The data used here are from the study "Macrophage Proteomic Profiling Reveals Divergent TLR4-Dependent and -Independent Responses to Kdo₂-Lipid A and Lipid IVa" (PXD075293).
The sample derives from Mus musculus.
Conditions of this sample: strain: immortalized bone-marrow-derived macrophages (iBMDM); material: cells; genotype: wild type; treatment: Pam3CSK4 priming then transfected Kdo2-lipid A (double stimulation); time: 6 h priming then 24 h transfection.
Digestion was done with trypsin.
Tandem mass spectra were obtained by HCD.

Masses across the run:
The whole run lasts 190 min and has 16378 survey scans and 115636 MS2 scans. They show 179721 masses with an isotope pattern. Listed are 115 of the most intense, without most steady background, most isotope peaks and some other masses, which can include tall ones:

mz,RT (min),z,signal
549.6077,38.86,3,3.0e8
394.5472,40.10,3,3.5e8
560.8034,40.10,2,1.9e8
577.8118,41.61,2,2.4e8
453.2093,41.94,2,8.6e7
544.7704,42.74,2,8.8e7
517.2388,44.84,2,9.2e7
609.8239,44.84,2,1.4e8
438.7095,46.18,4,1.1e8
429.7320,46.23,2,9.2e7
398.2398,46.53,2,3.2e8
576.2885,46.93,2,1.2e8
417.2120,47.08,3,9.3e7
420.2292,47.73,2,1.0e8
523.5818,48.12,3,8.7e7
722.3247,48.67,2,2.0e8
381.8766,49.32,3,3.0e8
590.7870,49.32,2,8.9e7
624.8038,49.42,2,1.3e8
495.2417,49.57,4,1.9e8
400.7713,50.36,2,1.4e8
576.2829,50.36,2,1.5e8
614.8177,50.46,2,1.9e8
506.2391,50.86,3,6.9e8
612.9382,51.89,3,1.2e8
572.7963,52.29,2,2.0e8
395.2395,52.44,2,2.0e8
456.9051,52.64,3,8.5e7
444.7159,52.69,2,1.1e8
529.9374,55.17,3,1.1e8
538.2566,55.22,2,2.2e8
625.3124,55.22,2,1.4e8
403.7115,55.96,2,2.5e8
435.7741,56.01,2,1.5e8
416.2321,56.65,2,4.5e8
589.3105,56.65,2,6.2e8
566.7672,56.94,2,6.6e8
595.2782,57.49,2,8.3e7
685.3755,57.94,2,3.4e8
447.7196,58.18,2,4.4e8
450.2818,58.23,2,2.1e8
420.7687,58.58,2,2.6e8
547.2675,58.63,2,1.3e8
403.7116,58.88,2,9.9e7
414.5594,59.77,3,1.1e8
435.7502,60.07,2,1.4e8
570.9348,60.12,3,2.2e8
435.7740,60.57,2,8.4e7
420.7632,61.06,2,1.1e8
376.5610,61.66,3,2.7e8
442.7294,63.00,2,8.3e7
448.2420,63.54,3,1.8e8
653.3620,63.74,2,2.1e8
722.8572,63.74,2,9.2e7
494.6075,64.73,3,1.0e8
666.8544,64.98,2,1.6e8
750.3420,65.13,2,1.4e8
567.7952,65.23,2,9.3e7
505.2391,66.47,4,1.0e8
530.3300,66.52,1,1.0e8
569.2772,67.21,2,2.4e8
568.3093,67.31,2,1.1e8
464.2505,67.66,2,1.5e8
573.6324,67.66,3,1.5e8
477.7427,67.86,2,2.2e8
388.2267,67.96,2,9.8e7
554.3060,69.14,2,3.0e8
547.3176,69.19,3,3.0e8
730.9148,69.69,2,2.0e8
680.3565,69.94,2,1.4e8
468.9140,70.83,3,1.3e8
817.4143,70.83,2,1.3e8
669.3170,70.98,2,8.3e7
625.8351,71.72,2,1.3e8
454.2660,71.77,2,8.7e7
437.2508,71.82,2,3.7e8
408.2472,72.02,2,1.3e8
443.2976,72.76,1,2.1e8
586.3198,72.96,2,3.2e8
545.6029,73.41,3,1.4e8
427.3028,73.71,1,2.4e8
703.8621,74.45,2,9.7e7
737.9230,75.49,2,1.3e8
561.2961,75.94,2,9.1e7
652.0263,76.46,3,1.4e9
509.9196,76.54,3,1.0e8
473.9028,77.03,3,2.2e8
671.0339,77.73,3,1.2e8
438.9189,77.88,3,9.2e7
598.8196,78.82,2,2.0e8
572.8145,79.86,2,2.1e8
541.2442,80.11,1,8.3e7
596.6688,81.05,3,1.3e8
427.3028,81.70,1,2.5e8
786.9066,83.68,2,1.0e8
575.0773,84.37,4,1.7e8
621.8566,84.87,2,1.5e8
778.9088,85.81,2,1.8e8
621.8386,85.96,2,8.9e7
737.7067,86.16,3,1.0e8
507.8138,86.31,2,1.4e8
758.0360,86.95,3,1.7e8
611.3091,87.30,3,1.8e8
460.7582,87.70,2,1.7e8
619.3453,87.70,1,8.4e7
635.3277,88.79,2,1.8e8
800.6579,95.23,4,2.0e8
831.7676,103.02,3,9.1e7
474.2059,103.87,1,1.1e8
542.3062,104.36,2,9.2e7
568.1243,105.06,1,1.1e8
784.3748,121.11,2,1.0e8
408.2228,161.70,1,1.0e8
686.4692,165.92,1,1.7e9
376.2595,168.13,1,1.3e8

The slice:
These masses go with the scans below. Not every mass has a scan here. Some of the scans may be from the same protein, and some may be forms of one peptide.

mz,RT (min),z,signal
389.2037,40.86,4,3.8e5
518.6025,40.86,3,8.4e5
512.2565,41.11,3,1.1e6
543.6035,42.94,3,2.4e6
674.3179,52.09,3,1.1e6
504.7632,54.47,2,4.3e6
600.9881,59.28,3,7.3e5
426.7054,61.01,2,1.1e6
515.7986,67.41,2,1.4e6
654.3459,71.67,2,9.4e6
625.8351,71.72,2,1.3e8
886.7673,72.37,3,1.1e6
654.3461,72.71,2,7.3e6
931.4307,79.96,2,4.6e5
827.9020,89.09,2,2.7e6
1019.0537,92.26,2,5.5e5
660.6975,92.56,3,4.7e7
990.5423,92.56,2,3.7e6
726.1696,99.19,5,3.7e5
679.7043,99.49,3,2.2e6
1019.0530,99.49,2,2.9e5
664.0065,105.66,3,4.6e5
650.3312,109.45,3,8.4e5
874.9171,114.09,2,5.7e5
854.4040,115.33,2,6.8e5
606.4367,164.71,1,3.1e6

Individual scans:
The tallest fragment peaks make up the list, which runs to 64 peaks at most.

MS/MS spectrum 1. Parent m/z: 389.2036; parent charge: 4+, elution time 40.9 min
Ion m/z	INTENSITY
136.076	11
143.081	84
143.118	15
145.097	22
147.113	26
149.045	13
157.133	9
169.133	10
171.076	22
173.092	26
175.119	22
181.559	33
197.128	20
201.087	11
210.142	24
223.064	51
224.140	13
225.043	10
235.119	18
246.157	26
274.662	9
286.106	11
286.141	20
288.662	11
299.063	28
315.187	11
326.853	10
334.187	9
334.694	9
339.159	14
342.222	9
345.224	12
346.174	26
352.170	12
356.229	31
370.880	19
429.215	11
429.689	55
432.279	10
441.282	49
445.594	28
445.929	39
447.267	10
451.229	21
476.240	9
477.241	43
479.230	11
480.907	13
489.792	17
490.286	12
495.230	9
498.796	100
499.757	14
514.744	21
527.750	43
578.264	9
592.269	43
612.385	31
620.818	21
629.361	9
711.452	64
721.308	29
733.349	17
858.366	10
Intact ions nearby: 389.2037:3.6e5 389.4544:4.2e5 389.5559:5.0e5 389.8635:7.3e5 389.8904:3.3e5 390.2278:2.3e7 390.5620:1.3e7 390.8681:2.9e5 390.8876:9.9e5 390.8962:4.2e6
Explained peaks: y1 175.119, y2 246.157, y3 345.224, y7 733.349, y9^2 499.757, y11^2 620.818, y13^3 480.907, a2 157.133
Best hit: LAEELHKGESDVAR
Est. probability: 90%
From: MMS19 nucleotide excision repair protein homolog (Mms19, Q9D071)

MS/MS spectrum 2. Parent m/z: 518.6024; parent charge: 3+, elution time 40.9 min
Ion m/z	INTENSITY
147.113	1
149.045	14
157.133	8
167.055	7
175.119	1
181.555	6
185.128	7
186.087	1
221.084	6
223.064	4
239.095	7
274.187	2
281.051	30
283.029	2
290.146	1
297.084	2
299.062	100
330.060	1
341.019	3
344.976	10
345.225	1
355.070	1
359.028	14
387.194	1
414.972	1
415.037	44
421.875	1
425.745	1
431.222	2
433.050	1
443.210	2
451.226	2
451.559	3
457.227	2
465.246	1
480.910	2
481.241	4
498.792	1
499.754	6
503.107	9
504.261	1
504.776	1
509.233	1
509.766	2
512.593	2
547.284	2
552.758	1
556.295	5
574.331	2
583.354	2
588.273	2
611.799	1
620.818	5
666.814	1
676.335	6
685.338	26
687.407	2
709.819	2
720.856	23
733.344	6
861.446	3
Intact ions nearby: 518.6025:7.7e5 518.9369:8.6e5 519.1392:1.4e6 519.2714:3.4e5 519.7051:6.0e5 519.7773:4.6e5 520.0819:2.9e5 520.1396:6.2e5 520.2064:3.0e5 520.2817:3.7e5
The same neutral mass as scan 1, in a different charge state and at about the same time. Recurring here: that scan's y1, y3, y7, y9^2, y11^2 and y13^3.
Explained peaks: y1 175.119, y3 345.225, y5 547.284, y6 676.335, y7 733.344, y8 861.446, y8^2 431.222, y9^2 499.754, y11^2 620.818, y12^2 685.338, y12^3 457.227, y13^2 720.856, y13^3 480.910, b2 185.128, b4 443.210, b5 556.295, b9^2 504.261, a2 157.133, precursor-18^3 512.593, internal-EELH 509.233
Best hit: LAEELHKGESDVAR
Est. probability: 99%
From: MMS19 nucleotide excision repair protein homolog (Mms19, Q9D071)

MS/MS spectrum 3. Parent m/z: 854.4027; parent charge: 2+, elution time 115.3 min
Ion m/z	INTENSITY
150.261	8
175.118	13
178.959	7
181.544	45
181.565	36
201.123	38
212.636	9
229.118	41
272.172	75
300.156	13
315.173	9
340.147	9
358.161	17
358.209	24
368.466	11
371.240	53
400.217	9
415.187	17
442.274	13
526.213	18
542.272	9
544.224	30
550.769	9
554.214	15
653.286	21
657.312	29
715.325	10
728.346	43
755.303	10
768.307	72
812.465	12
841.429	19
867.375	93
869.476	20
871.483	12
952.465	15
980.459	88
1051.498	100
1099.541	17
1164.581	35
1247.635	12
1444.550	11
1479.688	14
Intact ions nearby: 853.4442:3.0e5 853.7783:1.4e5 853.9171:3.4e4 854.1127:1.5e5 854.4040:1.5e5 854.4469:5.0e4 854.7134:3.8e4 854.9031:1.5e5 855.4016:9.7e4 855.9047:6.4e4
Explained peaks: y4 554.214, y5 653.286, y6 768.307, y7 867.375, y8 980.459, y9 1051.498, y10 1164.581, y13 1479.688, b2 229.118, b3 300.156, b5 544.224, b6 657.312, b7 728.346, b8 841.429, b5-18 526.213, a2 201.123, internal-DEL 358.161
Best hit: DLADELALVDVM(+31.99)EDK
Est. probability: 90%
From: L-lactate dehydrogenase A chain (Ldha, P06151)

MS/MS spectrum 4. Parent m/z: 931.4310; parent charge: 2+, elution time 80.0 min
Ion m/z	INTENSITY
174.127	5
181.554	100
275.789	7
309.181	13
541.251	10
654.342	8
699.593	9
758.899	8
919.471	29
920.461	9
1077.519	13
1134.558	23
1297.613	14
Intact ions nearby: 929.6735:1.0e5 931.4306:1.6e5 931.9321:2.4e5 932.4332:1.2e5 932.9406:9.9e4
Explained peaks: y8 919.471, y10 1077.519, y11 1134.558, y12 1297.613
Best hit: SVAC(+57.02)FYGGTPYGGQIER
Est. probability: 90%
From: Nucleolar RNA helicase 2 (Ddx21, Q9JIK5)

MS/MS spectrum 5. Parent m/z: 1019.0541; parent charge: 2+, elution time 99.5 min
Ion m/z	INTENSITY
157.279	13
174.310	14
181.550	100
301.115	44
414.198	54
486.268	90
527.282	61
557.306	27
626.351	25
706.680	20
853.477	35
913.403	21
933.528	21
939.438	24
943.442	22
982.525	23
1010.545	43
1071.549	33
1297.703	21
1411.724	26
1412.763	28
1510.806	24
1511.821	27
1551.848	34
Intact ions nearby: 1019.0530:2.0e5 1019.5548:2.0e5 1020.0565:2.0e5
Explained peaks: y4 486.268, y5 557.306, y8 943.442, y9 1071.549, y11 1297.703, y13 1510.806, b2 301.115, b3 414.198, b4 527.282, b5 626.351, b7 853.477, b13 1551.848, precursor-17^2 1010.545, y13 M+1 1511.821
Best hit: (+57.02)-DQLIVNLLKEEQAPQNK
Est. probability: 65%
Competing matches: D(+57.02)QLIVNLLKEEQAPQNK, probability 5%; something else, probability 30%
Localization is not certain.
From: L-lactate dehydrogenase A chain (Ldha, P06151), if the peptide is right

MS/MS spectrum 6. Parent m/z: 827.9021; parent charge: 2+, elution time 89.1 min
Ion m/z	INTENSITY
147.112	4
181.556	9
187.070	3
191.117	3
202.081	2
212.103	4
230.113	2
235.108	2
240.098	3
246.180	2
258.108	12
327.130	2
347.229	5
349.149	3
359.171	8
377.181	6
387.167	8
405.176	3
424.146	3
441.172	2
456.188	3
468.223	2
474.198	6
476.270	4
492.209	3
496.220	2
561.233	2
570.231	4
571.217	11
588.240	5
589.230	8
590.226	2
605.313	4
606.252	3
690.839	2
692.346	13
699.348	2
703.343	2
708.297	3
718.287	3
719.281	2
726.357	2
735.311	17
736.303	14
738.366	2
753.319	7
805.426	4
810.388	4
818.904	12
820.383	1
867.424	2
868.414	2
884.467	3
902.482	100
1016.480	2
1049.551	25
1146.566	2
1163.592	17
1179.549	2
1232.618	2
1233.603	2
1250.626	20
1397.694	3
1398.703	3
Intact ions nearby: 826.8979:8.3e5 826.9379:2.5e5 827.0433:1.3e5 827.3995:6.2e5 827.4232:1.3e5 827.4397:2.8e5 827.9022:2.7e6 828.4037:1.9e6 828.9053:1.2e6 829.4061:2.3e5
Explained peaks: y1 147.112, y2 246.180, y3 347.229, y4 476.270, y5 605.313, y6 692.346, y7 805.426, y8 902.482, y9 1049.551, y10 1163.592, y11 1250.626, y12 1397.694, y12^2 699.348, b2 187.070, b3 258.108, b4 405.176, b5 492.209, b6 606.252, b7 753.319, y8-18 884.467, y10-17 1146.566, y11-18 1232.618, y11-17 1233.603, y12-17^2 690.839, y13-17^2 726.357, b3-18 240.098, b4-18 387.167, b5-18 474.198, b6-18 588.240, b6-17 589.230, b7-18 735.311, a3 230.113, a4 377.181, internal-SN 202.081, internal-FS 235.108, internal-FSN 349.149, internal-NFP 359.171, internal-FSNF 496.220, y12 M+1 1398.703
Best hit: EGAFSNFPISEETVK
Est. probability: 99%
From: Nucleolar RNA helicase 2 (Ddx21, Q9JIK5)

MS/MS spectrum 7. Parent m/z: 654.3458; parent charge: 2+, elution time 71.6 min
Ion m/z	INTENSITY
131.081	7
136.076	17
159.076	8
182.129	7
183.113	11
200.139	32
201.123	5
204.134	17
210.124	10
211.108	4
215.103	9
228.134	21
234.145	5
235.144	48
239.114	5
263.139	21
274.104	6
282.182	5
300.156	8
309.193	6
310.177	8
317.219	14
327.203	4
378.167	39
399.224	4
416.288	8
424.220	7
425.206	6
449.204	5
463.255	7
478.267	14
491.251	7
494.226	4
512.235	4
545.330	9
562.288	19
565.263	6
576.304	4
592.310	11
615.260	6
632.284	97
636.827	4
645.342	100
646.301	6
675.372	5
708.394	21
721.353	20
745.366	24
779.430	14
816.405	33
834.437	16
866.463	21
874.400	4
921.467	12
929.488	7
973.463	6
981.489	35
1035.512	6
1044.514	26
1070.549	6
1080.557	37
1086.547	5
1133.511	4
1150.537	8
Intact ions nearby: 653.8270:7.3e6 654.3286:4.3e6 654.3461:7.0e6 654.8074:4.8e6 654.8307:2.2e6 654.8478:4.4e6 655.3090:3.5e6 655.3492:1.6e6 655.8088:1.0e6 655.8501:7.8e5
Explained peaks: nothing assigned
Best hit: unassigned

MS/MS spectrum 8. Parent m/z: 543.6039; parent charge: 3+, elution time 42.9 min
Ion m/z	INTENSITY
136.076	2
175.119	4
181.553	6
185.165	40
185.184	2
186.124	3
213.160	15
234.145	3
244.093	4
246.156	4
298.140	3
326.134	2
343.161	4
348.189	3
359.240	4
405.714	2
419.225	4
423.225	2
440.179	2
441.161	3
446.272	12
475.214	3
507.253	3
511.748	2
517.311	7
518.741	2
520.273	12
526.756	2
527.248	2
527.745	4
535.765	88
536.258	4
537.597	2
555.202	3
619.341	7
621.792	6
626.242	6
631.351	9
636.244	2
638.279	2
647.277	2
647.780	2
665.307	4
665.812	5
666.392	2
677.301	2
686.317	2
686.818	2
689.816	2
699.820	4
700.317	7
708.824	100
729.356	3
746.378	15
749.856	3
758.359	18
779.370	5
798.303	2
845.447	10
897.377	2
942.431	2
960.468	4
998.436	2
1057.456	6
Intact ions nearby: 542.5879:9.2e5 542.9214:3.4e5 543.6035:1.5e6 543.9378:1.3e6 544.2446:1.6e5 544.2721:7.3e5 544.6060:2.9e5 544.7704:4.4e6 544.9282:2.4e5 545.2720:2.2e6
Explained peaks: y2 234.145, y3 348.189, y4 419.225, y5 520.273, y6 619.341, y7 779.370, y8 942.431, y9 1057.456, y10^2 621.792, y11^2 665.307, y12^2 708.824, y13^2 758.359, b2 213.160, y12-18^2 699.820, y12-17^2 700.317, b12-17^2 689.816, a2 185.165, precursor-18^3 537.597, internal-SSK(+57.02)D 475.214, Y immonium 136.076, y11^2 M+1 665.812
Best hit: IVSSK(+57.02)DYC(+57.02)VTANSK
Est. probability: 85%
Competing matches: something else, probability 15%
From: L-lactate dehydrogenase A chain (Ldha, P06151)

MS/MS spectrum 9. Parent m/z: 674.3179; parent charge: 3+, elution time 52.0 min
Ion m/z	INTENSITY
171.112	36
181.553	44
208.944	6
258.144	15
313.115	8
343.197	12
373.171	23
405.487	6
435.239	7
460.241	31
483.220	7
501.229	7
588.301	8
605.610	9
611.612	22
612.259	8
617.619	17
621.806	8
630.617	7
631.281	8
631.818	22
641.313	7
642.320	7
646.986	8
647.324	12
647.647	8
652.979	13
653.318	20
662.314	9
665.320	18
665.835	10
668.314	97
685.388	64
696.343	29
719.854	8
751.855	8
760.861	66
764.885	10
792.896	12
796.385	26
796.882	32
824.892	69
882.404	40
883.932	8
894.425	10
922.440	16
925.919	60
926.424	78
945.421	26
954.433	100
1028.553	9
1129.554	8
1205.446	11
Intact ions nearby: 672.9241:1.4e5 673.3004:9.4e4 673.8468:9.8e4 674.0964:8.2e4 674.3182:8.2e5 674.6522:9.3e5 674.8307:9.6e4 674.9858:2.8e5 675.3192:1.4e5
Explained peaks: y4 460.241, y6 685.388, y6^2 343.197, y9 1028.553, y10^2 588.301, y11^2 631.818, y12^2 696.343, y13^2 760.861, y14^2 796.385, y15^2 824.892, y16^2 882.404, y17^2 925.919, y17^3 617.619, y18^2 954.433, b2 171.112, b3 258.144, b4 373.171, b6 501.229, y13-18^2 751.855, y15-64^2 792.896, y18-18^2 945.421, b6-18 483.220, b7-18 612.259, precursor-18^3 668.314, y14^2 M+1 796.882, y17^2 M+1 926.424
Best hit: LGSDGAEESM(+15.99)ETLPKPSEK
Est. probability: 99%
From: Nucleolar RNA helicase 2 (Ddx21, Q9JIK5)

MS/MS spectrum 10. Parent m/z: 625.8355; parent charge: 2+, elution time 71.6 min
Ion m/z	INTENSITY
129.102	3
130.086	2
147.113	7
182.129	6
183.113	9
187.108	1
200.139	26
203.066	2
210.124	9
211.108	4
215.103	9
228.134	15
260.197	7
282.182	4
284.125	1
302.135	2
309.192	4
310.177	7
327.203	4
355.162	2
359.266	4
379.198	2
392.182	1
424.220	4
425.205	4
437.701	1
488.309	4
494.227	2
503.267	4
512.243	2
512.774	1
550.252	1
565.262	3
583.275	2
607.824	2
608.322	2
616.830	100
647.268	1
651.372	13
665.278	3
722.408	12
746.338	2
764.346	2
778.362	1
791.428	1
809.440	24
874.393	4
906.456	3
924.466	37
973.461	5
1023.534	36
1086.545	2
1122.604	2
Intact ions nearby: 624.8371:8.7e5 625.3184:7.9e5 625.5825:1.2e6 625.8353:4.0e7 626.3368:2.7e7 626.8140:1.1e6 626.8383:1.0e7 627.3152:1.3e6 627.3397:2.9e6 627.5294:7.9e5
Explained peaks: y1 147.113, y2 260.197, y3 359.266, y4 488.309, y5 651.372, y6 722.408, y7 809.440, y8 924.466, y9 1023.534, y10 1122.604, b2 228.134, b3 327.203, y1-18 129.102, y1-17 130.086, y7-18 791.428, y8-18 906.456, y9-18^2 503.267, b2-18 210.124, b2-17 211.108, b3-18 309.192, b3-17 310.177, b4-18 424.220, b4-17 425.205, b6-17 583.275, b7-17 746.338, b8-18 874.393, b9-18 973.461, b10-18 1086.545, a2 200.139, precursor-18^2 616.830, internal-VD-28 187.108, internal-DS 203.066, internal-VD 215.103, internal-VDS-18 284.125, internal-VDS 302.135, internal-YEV 392.182
Best hit: QVVDSAYEVIK
Est. probability: 99%
From: L-lactate dehydrogenase A chain (Ldha, P06151)

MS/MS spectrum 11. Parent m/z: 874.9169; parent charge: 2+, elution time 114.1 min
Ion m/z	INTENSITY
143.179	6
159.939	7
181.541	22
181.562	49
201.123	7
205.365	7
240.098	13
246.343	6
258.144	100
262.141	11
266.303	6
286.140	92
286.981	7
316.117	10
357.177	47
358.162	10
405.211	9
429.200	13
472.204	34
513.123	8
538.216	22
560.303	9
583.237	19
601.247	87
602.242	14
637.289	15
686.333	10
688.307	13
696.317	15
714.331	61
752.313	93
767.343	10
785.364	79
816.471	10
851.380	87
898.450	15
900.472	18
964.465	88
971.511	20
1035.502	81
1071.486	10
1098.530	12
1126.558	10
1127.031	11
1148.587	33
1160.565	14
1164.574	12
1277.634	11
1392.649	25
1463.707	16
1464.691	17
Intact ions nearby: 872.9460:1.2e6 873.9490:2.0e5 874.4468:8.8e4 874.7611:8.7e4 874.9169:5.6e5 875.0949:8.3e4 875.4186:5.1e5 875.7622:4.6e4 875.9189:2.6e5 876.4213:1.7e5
Explained peaks: y2 262.141, y4 538.216, y5 637.289, y6 752.313, y7 851.380, y8 964.465, y9 1035.502, y10 1148.587, y11 1277.634, y12 1392.649, b2 286.140, b3 357.177, b4 472.204, b5 601.247, b6 714.331, b7 785.364, b8 898.450, y8-64 900.472, b5-18 583.237, b6-18 696.317, a2 258.144, a6 686.333, internal-DEL 358.162, internal-LADE 429.200
Best hit: (+57.02)-DLADELALVDVM(+15.99)EDK
Est. probability: 60%
Competing matches: D(+57.02)LADELALVDVM(+15.99)EDK, probability 10%; something else, probability 30%
Localization is not certain.
From: L-lactate dehydrogenase A chain (Ldha, P06151), if the peptide is right

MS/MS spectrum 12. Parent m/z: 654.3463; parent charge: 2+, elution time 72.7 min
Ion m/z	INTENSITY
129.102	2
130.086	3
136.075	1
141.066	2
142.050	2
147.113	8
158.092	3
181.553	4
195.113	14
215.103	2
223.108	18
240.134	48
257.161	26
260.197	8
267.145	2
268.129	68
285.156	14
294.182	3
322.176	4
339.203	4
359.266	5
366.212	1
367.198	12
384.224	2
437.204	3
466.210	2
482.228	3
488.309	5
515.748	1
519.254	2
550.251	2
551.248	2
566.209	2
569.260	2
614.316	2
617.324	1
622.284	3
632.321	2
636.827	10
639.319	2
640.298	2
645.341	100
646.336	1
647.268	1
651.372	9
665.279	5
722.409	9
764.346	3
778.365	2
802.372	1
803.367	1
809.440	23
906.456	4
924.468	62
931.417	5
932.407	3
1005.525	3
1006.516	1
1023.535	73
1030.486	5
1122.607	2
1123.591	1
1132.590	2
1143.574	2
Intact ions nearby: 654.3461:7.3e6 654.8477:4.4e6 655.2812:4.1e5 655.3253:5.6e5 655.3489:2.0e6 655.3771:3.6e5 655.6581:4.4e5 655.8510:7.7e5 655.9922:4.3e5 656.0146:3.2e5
Explained peaks: nothing assigned
Best hit: unknown

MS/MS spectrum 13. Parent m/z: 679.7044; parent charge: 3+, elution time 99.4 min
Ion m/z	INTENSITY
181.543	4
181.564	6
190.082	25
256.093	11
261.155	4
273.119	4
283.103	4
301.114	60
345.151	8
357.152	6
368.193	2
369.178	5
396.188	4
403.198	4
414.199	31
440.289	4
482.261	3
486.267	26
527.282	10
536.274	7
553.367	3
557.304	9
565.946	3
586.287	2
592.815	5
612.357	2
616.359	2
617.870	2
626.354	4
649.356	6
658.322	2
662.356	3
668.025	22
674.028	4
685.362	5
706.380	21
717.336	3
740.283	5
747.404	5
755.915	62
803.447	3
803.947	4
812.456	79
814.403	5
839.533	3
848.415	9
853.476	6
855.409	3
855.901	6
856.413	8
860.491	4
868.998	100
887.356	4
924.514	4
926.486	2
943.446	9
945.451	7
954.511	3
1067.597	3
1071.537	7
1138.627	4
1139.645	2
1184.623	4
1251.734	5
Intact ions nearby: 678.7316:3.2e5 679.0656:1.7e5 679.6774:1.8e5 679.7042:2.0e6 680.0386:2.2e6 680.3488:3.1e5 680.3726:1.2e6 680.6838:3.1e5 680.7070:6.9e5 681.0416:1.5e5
Explained peaks: y2 261.155, y4 486.267, y5 557.304, y6 685.362, y7 814.403, y8 943.446, y9 1071.537, y9^2 536.274, y10 1184.623, y10^2 592.815, y11^2 649.356, y12^2 706.380, y13^2 755.915, y14^2 812.456, y15^2 868.998, b2 301.114, b3 414.199, b4 527.282, b5 626.354, b7 853.476, b10^2 612.357, y13-17^2 747.404, y14-18^2 803.447, y14-17^2 803.947, y15-17^2 860.491, y16-17^2 924.514, b2-18 283.103, b3-18 396.188, a2 273.119, precursor-17^3 674.028, internal-LIVN 440.289
Best hit: (+57.02)-DQLIVNLLKEEQAPQNK
Est. probability: 35%
Competing matches: D(+57.02)QLIVNLLKEEQAPQNK, probability 35%; something else, probability 30%
Localization is not certain.
From: L-lactate dehydrogenase A chain (Ldha, P06151), if the peptide is right

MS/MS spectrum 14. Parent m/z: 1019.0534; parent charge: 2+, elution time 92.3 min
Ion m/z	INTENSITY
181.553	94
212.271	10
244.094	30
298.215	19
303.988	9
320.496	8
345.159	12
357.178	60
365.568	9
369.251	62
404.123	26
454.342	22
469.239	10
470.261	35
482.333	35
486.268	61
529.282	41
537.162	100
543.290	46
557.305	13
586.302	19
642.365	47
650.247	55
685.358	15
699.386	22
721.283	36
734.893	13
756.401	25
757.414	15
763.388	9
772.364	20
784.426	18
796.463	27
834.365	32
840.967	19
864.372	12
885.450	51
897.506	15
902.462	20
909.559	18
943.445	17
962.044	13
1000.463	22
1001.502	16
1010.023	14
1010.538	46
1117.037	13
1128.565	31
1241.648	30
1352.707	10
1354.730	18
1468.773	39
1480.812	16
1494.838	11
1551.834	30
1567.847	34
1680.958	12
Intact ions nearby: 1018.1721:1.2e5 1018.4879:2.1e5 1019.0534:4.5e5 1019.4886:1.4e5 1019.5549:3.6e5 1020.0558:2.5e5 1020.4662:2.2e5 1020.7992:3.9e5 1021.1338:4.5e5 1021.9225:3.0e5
Explained peaks: y4 486.268, y5 557.305, y6 685.358, y8 943.445, y9 1128.565, y10 1241.648, y11 1354.730, y12 1468.773, y12^2 734.893, y13 1567.847, y13^2 784.426, y14^2 840.967, y15^2 897.506, b2 244.094, b3 357.178, b4 470.261, b7 796.463, b12 1480.812, b13 1551.834, y4-17 469.239, precursor-17^2 1010.538
Best hit: DQLIVNLLK(+57.02)EEQAPQNK
Est. probability: 45%
Competing matches: DQLIVNLLKEE(+57.02)QAPQNK, probability 15%; DQLIVNLLKE(+57.02)EQAPQNK, probability 15%; something else, probability 25%
Localization is not certain.
From: L-lactate dehydrogenase A chain (Ldha, P06151), if the peptide is right

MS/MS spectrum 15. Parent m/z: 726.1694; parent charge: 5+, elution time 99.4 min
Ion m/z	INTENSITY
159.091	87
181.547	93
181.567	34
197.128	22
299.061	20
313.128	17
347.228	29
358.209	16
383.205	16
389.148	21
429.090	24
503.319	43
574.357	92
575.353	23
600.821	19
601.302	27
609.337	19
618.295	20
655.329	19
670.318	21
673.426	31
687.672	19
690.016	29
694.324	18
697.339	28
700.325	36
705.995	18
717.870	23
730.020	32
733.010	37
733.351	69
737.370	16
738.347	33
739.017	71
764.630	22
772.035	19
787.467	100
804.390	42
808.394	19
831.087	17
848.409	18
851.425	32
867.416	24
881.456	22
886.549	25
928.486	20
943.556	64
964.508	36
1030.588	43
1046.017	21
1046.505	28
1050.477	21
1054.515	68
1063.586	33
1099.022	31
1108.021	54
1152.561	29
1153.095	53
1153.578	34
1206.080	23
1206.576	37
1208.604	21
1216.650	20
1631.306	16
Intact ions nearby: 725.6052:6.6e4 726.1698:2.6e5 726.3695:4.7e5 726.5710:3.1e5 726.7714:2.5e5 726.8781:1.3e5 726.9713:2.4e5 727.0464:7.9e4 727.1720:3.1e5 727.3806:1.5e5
Explained peaks: y3 347.228, y5 503.319, y6 574.357, y7 673.426, y8 787.467, y10 943.556, y11 1030.588, b20^3 705.995, b21^2 1108.021, b21^3 739.017, b23^2 1206.080, b23^3 804.390, b21-18^2 1099.022, internal-PVW 383.205, W immonium 159.091, b23^2 M+1 1206.576
Best hit: LGVHALSC(+57.02)HGW(+15.99)VLGEHGDSSVPVWSGVNVAGVSLK
Est. probability: 15%
Competing matches: LGVHALSC(+57.02)H(+15.99)GWVLGEHGDSSVPVWSGVNVAGVSLK, probability 5%; LGVHALSC(+57.02)HGWVLGEH(+15.99)GDSSVPVWSGVNVAGVSLK, probability 5%; LGVH(+15.99)ALSC(+57.02)HGWVLGEHGDSSVPVWSGVNVAGVSLK, probability 5%; something else, probability 70%
Localization is not certain.
From: L-lactate dehydrogenase A chain (Ldha, P06151), if the peptide is right

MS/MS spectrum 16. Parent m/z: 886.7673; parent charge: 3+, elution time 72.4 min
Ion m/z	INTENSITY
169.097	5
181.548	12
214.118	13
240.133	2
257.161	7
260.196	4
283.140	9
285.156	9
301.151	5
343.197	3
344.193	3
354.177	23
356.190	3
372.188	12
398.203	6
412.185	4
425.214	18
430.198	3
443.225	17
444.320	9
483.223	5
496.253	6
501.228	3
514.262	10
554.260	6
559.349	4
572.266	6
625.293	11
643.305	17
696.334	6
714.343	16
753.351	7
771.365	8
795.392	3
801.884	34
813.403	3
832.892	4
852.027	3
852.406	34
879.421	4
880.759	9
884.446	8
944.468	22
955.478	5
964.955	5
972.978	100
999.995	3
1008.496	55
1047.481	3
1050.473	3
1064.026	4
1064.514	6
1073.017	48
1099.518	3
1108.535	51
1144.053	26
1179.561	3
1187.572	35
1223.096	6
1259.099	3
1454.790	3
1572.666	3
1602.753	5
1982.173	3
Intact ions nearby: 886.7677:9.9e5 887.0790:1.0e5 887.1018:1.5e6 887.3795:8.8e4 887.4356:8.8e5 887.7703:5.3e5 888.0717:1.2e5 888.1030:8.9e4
Explained peaks: y2 260.196, y4 444.320, y5 559.349, y14^2 753.351, y15 1602.753, y15^2 801.884, y16^2 852.406, y18^2 944.468, y19^2 972.978, y20^2 1008.496, y21^2 1073.017, y22^2 1108.535, y23^2 1144.053, y24^2 1187.572, y25^2 1223.096, b3 214.118, b4 285.156, b5 372.188, b6 443.225, b7 514.262, b8 643.305, b9 714.343, b10 771.365, b11 884.446, b12 955.478, b23^2 1050.473, y17-17^2 879.421, y21-17^2 1064.514, b5-18 354.177, b6-18 425.214, b7-18 496.253, b8-18 625.293, b9-18 696.334, a4 257.161, a5 344.193, precursor-18^3 880.759, internal-AAAS 301.151, internal-GIAT 343.197
Best hit: AAAASAAEAGIATPGTEGERDSDDALLK
Est. probability: 99%
From: a variant or close relative of 26S proteasome non-ATPase regulatory subunit 4 (Psmd4, O35226)

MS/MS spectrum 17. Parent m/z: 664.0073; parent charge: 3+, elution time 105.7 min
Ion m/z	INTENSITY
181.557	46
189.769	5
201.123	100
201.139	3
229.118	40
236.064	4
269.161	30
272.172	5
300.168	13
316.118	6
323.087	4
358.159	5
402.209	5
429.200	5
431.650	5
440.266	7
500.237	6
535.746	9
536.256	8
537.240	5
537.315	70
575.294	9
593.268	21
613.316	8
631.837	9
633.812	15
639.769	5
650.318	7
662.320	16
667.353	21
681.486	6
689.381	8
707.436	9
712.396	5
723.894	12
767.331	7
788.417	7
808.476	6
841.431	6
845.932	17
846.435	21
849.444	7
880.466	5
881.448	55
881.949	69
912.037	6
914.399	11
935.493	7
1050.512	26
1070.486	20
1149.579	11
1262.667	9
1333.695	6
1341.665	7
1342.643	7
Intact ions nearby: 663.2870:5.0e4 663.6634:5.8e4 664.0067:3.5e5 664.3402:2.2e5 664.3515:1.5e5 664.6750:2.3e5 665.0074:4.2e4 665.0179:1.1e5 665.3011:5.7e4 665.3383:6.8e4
Explained peaks: y5 689.381, y7 935.493, y8 1050.512, y9 1149.579, y9^2 575.294, y10 1262.667, y10^2 631.837, y11 1333.695, y11^2 667.353, y12^2 723.894, y13^2 788.417, y14^2 845.932, y15^2 881.448, b2 229.118, b8 841.431, y15-64^2 849.444, a2 201.123, internal-DEL 358.159, internal-LADE 429.200, y14^2 M+1 846.435, y15^2 M+1 881.949
Best hit: DLADELALVDVM(+15.99)EDK(+57.02)LK
Est. probability: 35%
Competing matches: DLADELALVDVM(+15.99)E(+57.02)DKLK, probability 20%; DLADELALVDVM(+15.99)ED(+57.02)KLK, probability 15%; something else, probability 30%
Localization is not certain.
From: L-lactate dehydrogenase A chain (Ldha, P06151), if the peptide is right

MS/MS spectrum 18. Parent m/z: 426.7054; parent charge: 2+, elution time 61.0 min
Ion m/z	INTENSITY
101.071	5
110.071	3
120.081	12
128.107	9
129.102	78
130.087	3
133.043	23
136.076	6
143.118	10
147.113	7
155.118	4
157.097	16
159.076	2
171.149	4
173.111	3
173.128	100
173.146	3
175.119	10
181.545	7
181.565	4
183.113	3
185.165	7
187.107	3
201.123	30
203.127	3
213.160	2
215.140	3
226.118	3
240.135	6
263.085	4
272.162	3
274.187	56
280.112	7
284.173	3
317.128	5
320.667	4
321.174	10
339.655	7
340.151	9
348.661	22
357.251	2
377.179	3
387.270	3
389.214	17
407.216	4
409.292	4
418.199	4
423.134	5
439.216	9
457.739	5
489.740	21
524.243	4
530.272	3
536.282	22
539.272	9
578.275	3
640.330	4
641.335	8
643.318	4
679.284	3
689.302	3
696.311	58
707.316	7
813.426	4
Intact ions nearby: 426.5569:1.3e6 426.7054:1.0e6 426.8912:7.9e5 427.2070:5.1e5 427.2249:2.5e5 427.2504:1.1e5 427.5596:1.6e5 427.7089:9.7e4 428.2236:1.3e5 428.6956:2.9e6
Explained peaks: y1 175.119, y2 274.187, y3 389.214, y4 536.282, y5 696.311, y5^2 348.661, b2 157.097, b3 317.128, y5-17 679.284, y5-18^2 339.655, a2 129.102, internal-C(+57.02)FD 423.134, F immonium 120.081, C(cam) immonium 133.043
Best hit: GVC(+57.02)FDVR
Est. probability: 98%
From: Nucleolar RNA helicase 2 (Ddx21, Q9JIK5)

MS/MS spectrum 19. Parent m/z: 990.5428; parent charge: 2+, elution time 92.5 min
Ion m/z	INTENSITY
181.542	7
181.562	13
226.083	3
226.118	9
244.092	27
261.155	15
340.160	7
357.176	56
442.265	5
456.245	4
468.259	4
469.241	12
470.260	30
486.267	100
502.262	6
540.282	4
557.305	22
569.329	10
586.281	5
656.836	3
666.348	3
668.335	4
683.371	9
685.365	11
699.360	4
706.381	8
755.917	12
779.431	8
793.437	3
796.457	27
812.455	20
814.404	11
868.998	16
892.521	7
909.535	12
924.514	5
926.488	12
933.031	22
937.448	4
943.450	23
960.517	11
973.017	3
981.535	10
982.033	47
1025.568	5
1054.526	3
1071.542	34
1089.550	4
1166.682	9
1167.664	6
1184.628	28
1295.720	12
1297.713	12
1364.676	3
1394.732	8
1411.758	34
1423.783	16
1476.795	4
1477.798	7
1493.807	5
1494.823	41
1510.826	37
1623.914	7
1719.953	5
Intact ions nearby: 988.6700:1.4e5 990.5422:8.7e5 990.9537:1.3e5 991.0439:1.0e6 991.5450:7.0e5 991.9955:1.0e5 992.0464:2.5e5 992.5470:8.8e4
Explained peaks: y2 261.155, y4 486.267, y5 557.305, y6 685.365, y7 814.404, y8 943.450, y9 1071.542, y10 1184.628, y11 1297.713, y12 1411.758, y12^2 706.381, y13 1510.826, y13^2 755.917, y14 1623.914, y14^2 812.455, y15^2 868.998, y16^2 933.031, b2 244.092, b3 357.176, b4 470.260, b5 569.329, b6 683.371, b7 796.457, b8 909.535, b10 1166.682, b11 1295.720, b12 1423.783, b13 1494.823, y4-18 468.259, y4-17 469.241, y5-17 540.282, y6-17 668.335, y9-17 1054.526, y12-17 1394.732, y13-17 1493.807, y16-17^2 924.514, b2-18 226.083, b6-17 666.348, b7-17 779.431, b8-17 892.521, b13-18 1476.795, b13-17 1477.798, a4 442.265, precursor-18^2 981.535, precursor-17^2 982.033, internal-PQ 226.118, internal-PQN 340.160
Best hit: DQLIVNLLKEEQAPQNK
Est. probability: 99%
From: L-lactate dehydrogenase A chain (Ldha, P06151)

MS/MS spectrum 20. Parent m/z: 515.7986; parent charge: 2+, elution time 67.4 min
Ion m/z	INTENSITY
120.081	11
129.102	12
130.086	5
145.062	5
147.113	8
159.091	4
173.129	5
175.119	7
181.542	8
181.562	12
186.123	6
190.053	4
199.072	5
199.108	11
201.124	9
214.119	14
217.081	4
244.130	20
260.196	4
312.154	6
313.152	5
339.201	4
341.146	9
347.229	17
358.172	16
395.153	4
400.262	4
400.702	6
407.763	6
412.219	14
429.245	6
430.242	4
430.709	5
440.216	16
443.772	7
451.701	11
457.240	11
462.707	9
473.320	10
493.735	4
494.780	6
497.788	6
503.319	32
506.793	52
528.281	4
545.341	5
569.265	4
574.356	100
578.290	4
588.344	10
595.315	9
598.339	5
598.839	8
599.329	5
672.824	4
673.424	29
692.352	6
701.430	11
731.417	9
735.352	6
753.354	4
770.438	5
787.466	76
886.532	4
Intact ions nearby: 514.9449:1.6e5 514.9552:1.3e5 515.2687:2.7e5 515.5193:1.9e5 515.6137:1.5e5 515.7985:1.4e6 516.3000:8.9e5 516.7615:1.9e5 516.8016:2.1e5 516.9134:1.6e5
Explained peaks: y1 147.113, y2 260.196, y3 347.229, y5 503.319, y6 574.356, y7 673.424, y8 787.466, y9 886.532, y9^2 443.772, b2 145.062, b3 244.130, b4 358.172, b5 457.240, b6 528.281, y1-18 129.102, y1-17 130.086, y8-17 770.438, b4-17 341.146, b5-17 440.216, a5 429.245, precursor-18^2 506.793, internal-SL-28 173.129, internal-VN-28 186.123, internal-SL 201.124, internal-VN 214.119
Best hit: SGVNVAGVSLK
Est. probability: 99%
From: L-lactate dehydrogenase A chain (Ldha, P06151)

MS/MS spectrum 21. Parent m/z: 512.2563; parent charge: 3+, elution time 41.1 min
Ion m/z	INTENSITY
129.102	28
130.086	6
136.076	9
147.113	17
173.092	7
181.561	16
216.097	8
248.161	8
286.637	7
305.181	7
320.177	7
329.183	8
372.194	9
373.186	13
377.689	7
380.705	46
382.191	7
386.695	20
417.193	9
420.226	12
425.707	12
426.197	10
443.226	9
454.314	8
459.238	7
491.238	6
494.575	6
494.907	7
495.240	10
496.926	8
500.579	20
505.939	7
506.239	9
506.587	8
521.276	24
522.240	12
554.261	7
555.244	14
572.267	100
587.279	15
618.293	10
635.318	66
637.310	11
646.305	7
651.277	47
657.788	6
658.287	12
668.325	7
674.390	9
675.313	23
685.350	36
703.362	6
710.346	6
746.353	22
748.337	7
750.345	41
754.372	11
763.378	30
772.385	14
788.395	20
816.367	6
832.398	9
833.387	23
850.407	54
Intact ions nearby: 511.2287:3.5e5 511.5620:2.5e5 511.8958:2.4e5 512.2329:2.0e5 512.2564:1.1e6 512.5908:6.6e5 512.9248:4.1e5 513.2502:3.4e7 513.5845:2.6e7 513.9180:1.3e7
Explained peaks: y1 147.113, y3 420.226, y4 521.276, y5 635.318, y6 763.378, y6^2 382.191, y7 850.407, y7^2 425.707, b4 443.226, b5 572.267, b5^2 286.637, b6 685.350, b7 772.385, b7^2 386.695, y1-18 129.102, y1-17 130.086, y5-17 618.293, y6-17 746.353, y6-18^2 373.186, y7-18 832.398, y7-17 833.387, y7-17^2 417.193, y11-18^2 637.310, b4-17 426.197, b5-18 554.261, b5-17 555.244, b6-17 668.325, b7-18 754.372, b7-18^2 377.689, internal-SQ 216.097, internal-LSQ 329.183
Best hit: KDAQELSQNTC(+57.02)IK
Est. probability: 99%
From: Nucleolar RNA helicase 2 (Ddx21, Q9JIK5)
Another precursor seems to contribute: VKEGM(+15.99)NIVEAM(+15.99)ER, 3+, precursor 513.25. Ions: y5 651.277, b6 675.313, y6 750.345, b7 788.395

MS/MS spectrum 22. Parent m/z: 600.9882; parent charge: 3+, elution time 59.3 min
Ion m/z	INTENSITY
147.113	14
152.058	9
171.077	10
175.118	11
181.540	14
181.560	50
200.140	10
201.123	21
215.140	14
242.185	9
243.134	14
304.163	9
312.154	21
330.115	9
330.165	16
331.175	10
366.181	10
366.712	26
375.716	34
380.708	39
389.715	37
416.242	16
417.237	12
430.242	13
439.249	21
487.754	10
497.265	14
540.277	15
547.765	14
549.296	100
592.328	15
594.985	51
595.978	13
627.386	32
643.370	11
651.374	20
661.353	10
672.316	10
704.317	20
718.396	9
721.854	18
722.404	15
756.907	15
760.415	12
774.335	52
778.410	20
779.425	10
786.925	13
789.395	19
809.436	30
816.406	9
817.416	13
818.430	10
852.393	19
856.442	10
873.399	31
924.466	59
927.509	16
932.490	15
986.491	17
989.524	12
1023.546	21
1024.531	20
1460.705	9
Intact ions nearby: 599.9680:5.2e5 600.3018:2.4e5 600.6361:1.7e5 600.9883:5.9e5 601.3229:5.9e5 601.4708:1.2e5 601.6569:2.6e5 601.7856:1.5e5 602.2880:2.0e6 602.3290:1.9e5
Compared with scan 10, the neutral mass is about 550.29 Da heavier. Recurring here: scan 10's y1, y5, y6, y7, y8 and y9. Moved by the same mass: scan 10's b2 to 778.410 (b6 here).
Explained peaks: y1 147.113, y5 651.374, y6 722.404, y7 809.436, y8 924.466, y9 1023.546, y12^2 718.396, y13^2 786.925, b3 366.181, b6 778.410, b6^2 389.715, b7^2 439.249, b9^2 540.277, b12^2 721.854, y2-18 242.185, b5-18 661.353, b5-18^2 331.175, b6-18 760.415, b6-18^2 380.708, b7-18^2 430.242, b8-18^2 487.754, a2 201.123, precursor-18^3 594.985
Best hit: EVHK(+57.02)QVVDSAYEVIK
Est. probability: 70%
Competing matches: something else, probability 30%
From: L-lactate dehydrogenase A chain (Ldha, P06151), if the peptide is right

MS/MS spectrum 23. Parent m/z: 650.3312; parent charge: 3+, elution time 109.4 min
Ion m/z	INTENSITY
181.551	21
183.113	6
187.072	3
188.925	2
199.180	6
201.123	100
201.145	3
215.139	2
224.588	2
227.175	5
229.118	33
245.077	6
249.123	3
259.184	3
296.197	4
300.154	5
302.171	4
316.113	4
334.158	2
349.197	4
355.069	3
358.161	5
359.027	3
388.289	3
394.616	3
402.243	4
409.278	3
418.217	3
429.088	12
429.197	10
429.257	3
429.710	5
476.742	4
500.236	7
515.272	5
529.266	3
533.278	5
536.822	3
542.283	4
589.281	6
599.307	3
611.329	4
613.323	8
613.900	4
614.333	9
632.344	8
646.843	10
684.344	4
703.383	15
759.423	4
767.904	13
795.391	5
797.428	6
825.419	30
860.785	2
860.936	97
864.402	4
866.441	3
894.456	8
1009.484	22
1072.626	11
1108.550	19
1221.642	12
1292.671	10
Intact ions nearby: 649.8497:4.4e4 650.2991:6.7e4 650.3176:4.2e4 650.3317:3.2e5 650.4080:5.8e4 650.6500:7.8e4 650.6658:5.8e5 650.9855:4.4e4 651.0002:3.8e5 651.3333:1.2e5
Relative to scan 3, this peptide measures about 241.18 Da heavier. Recurring here: that scan's b2 and b3. Shifted by that mass: that scan's y4 to 795.391 (y6 here), y5 to 894.456 (y7 here), y6 to 1009.484 (y8 here), y7 to 1108.550 (y9 here), y8 to 1221.642 (y10 here).
Explained peaks: y3 388.289, y6 795.391, y7 894.456, y8 1009.484, y9 1108.550, y10 1221.642, y10^2 611.329, y11 1292.671, y11^2 646.843, y12^2 703.383, y13^2 767.904, y14^2 825.419, y15^2 860.936, b2 229.118, b3 300.154, a2 201.123, internal-AD 187.072, internal-DE 245.077, internal-ADE 316.113, internal-DEL 358.161, internal-LADE 429.197
Best hit: DLADELALVDVM(+31.99)EDKLK
Est. probability: 85%
Competing matches: something else, probability 15%
From: L-lactate dehydrogenase A chain (Ldha, P06151)

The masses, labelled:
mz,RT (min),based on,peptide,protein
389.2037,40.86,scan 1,LAEELHKGESDVAR,Mms19
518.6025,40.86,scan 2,LAEELHKGESDVAR,Mms19
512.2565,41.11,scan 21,KDAQELSQNTC(+57.02)IK,Ddx21
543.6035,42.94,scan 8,IVSSK(+57.02)DYC(+57.02)VTANSK,Ldha
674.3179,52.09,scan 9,LGSDGAEESM(+15.99)ETLPKPSEK,Ddx21
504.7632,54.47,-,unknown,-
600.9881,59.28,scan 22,EVHK(+57.02)QVVDSAYEVIK (uncertain),"Ldha, if the peptide is right"
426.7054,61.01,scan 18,GVC(+57.02)FDVR,Ddx21
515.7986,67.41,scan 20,SGVNVAGVSLK,Ldha
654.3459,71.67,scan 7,unknown,-
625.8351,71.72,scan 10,QVVDSAYEVIK,Ldha
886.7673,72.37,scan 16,AAAASAAEAGIATPGTEGERDSDDALLK,a variant or close relative of Psmd4
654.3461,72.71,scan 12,unknown,-
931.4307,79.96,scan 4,SVAC(+57.02)FYGGTPYGGQIER,Ddx21
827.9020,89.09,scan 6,EGAFSNFPISEETVK,Ddx21
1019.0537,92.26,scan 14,DQLIVNLLK(+57.02)EEQAPQNK (only a guess),"Ldha, if the peptide is right"
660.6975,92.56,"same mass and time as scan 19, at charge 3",DQLIVNLLKEEQAPQNK,Ldha
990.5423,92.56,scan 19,DQLIVNLLKEEQAPQNK,Ldha
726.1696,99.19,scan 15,LGVHALSC(+57.02)HGW(+15.99)VLGEHGDSSVPVWSGVNVAGVSLK (only a guess),"Ldha, if the peptide is right"
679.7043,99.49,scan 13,(+57.02)-DQLIVNLLKEEQAPQNK (only a guess),"Ldha, if the peptide is right"
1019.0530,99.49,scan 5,(+57.02)-DQLIVNLLKEEQAPQNK (uncertain),"Ldha, if the peptide is right"
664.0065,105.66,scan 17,DLADELALVDVM(+15.99)EDK(+57.02)LK (only a guess),"Ldha, if the peptide is right"
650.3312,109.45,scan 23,DLADELALVDVM(+31.99)EDKLK,Ldha
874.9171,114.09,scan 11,(+57.02)-DLADELALVDVM(+15.99)EDK (uncertain),"Ldha, if the peptide is right"
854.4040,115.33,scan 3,DLADELALVDVM(+31.99)EDK,Ldha
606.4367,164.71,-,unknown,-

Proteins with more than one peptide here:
- Scans 3, 8, 10, 19, 20 and 23: 6 peptides of L-lactate dehydrogenase A chain (Ldha, P06151). These scans cover residues 6-22, 43-59, 77-90, 202-212 and 233-243 of its 332 residues. Scans 5, 11, 13, 14, 15, 17 and 22 may belong here too.
- Scans 4, 6, 9, 18 and 21: 5 peptides of Nucleolar RNA helicase 2 (Ddx21, Q9JIK5). These scans cover residues 11-29, 257-271, 360-376, 521-533 and 752-758 of its 851 residues.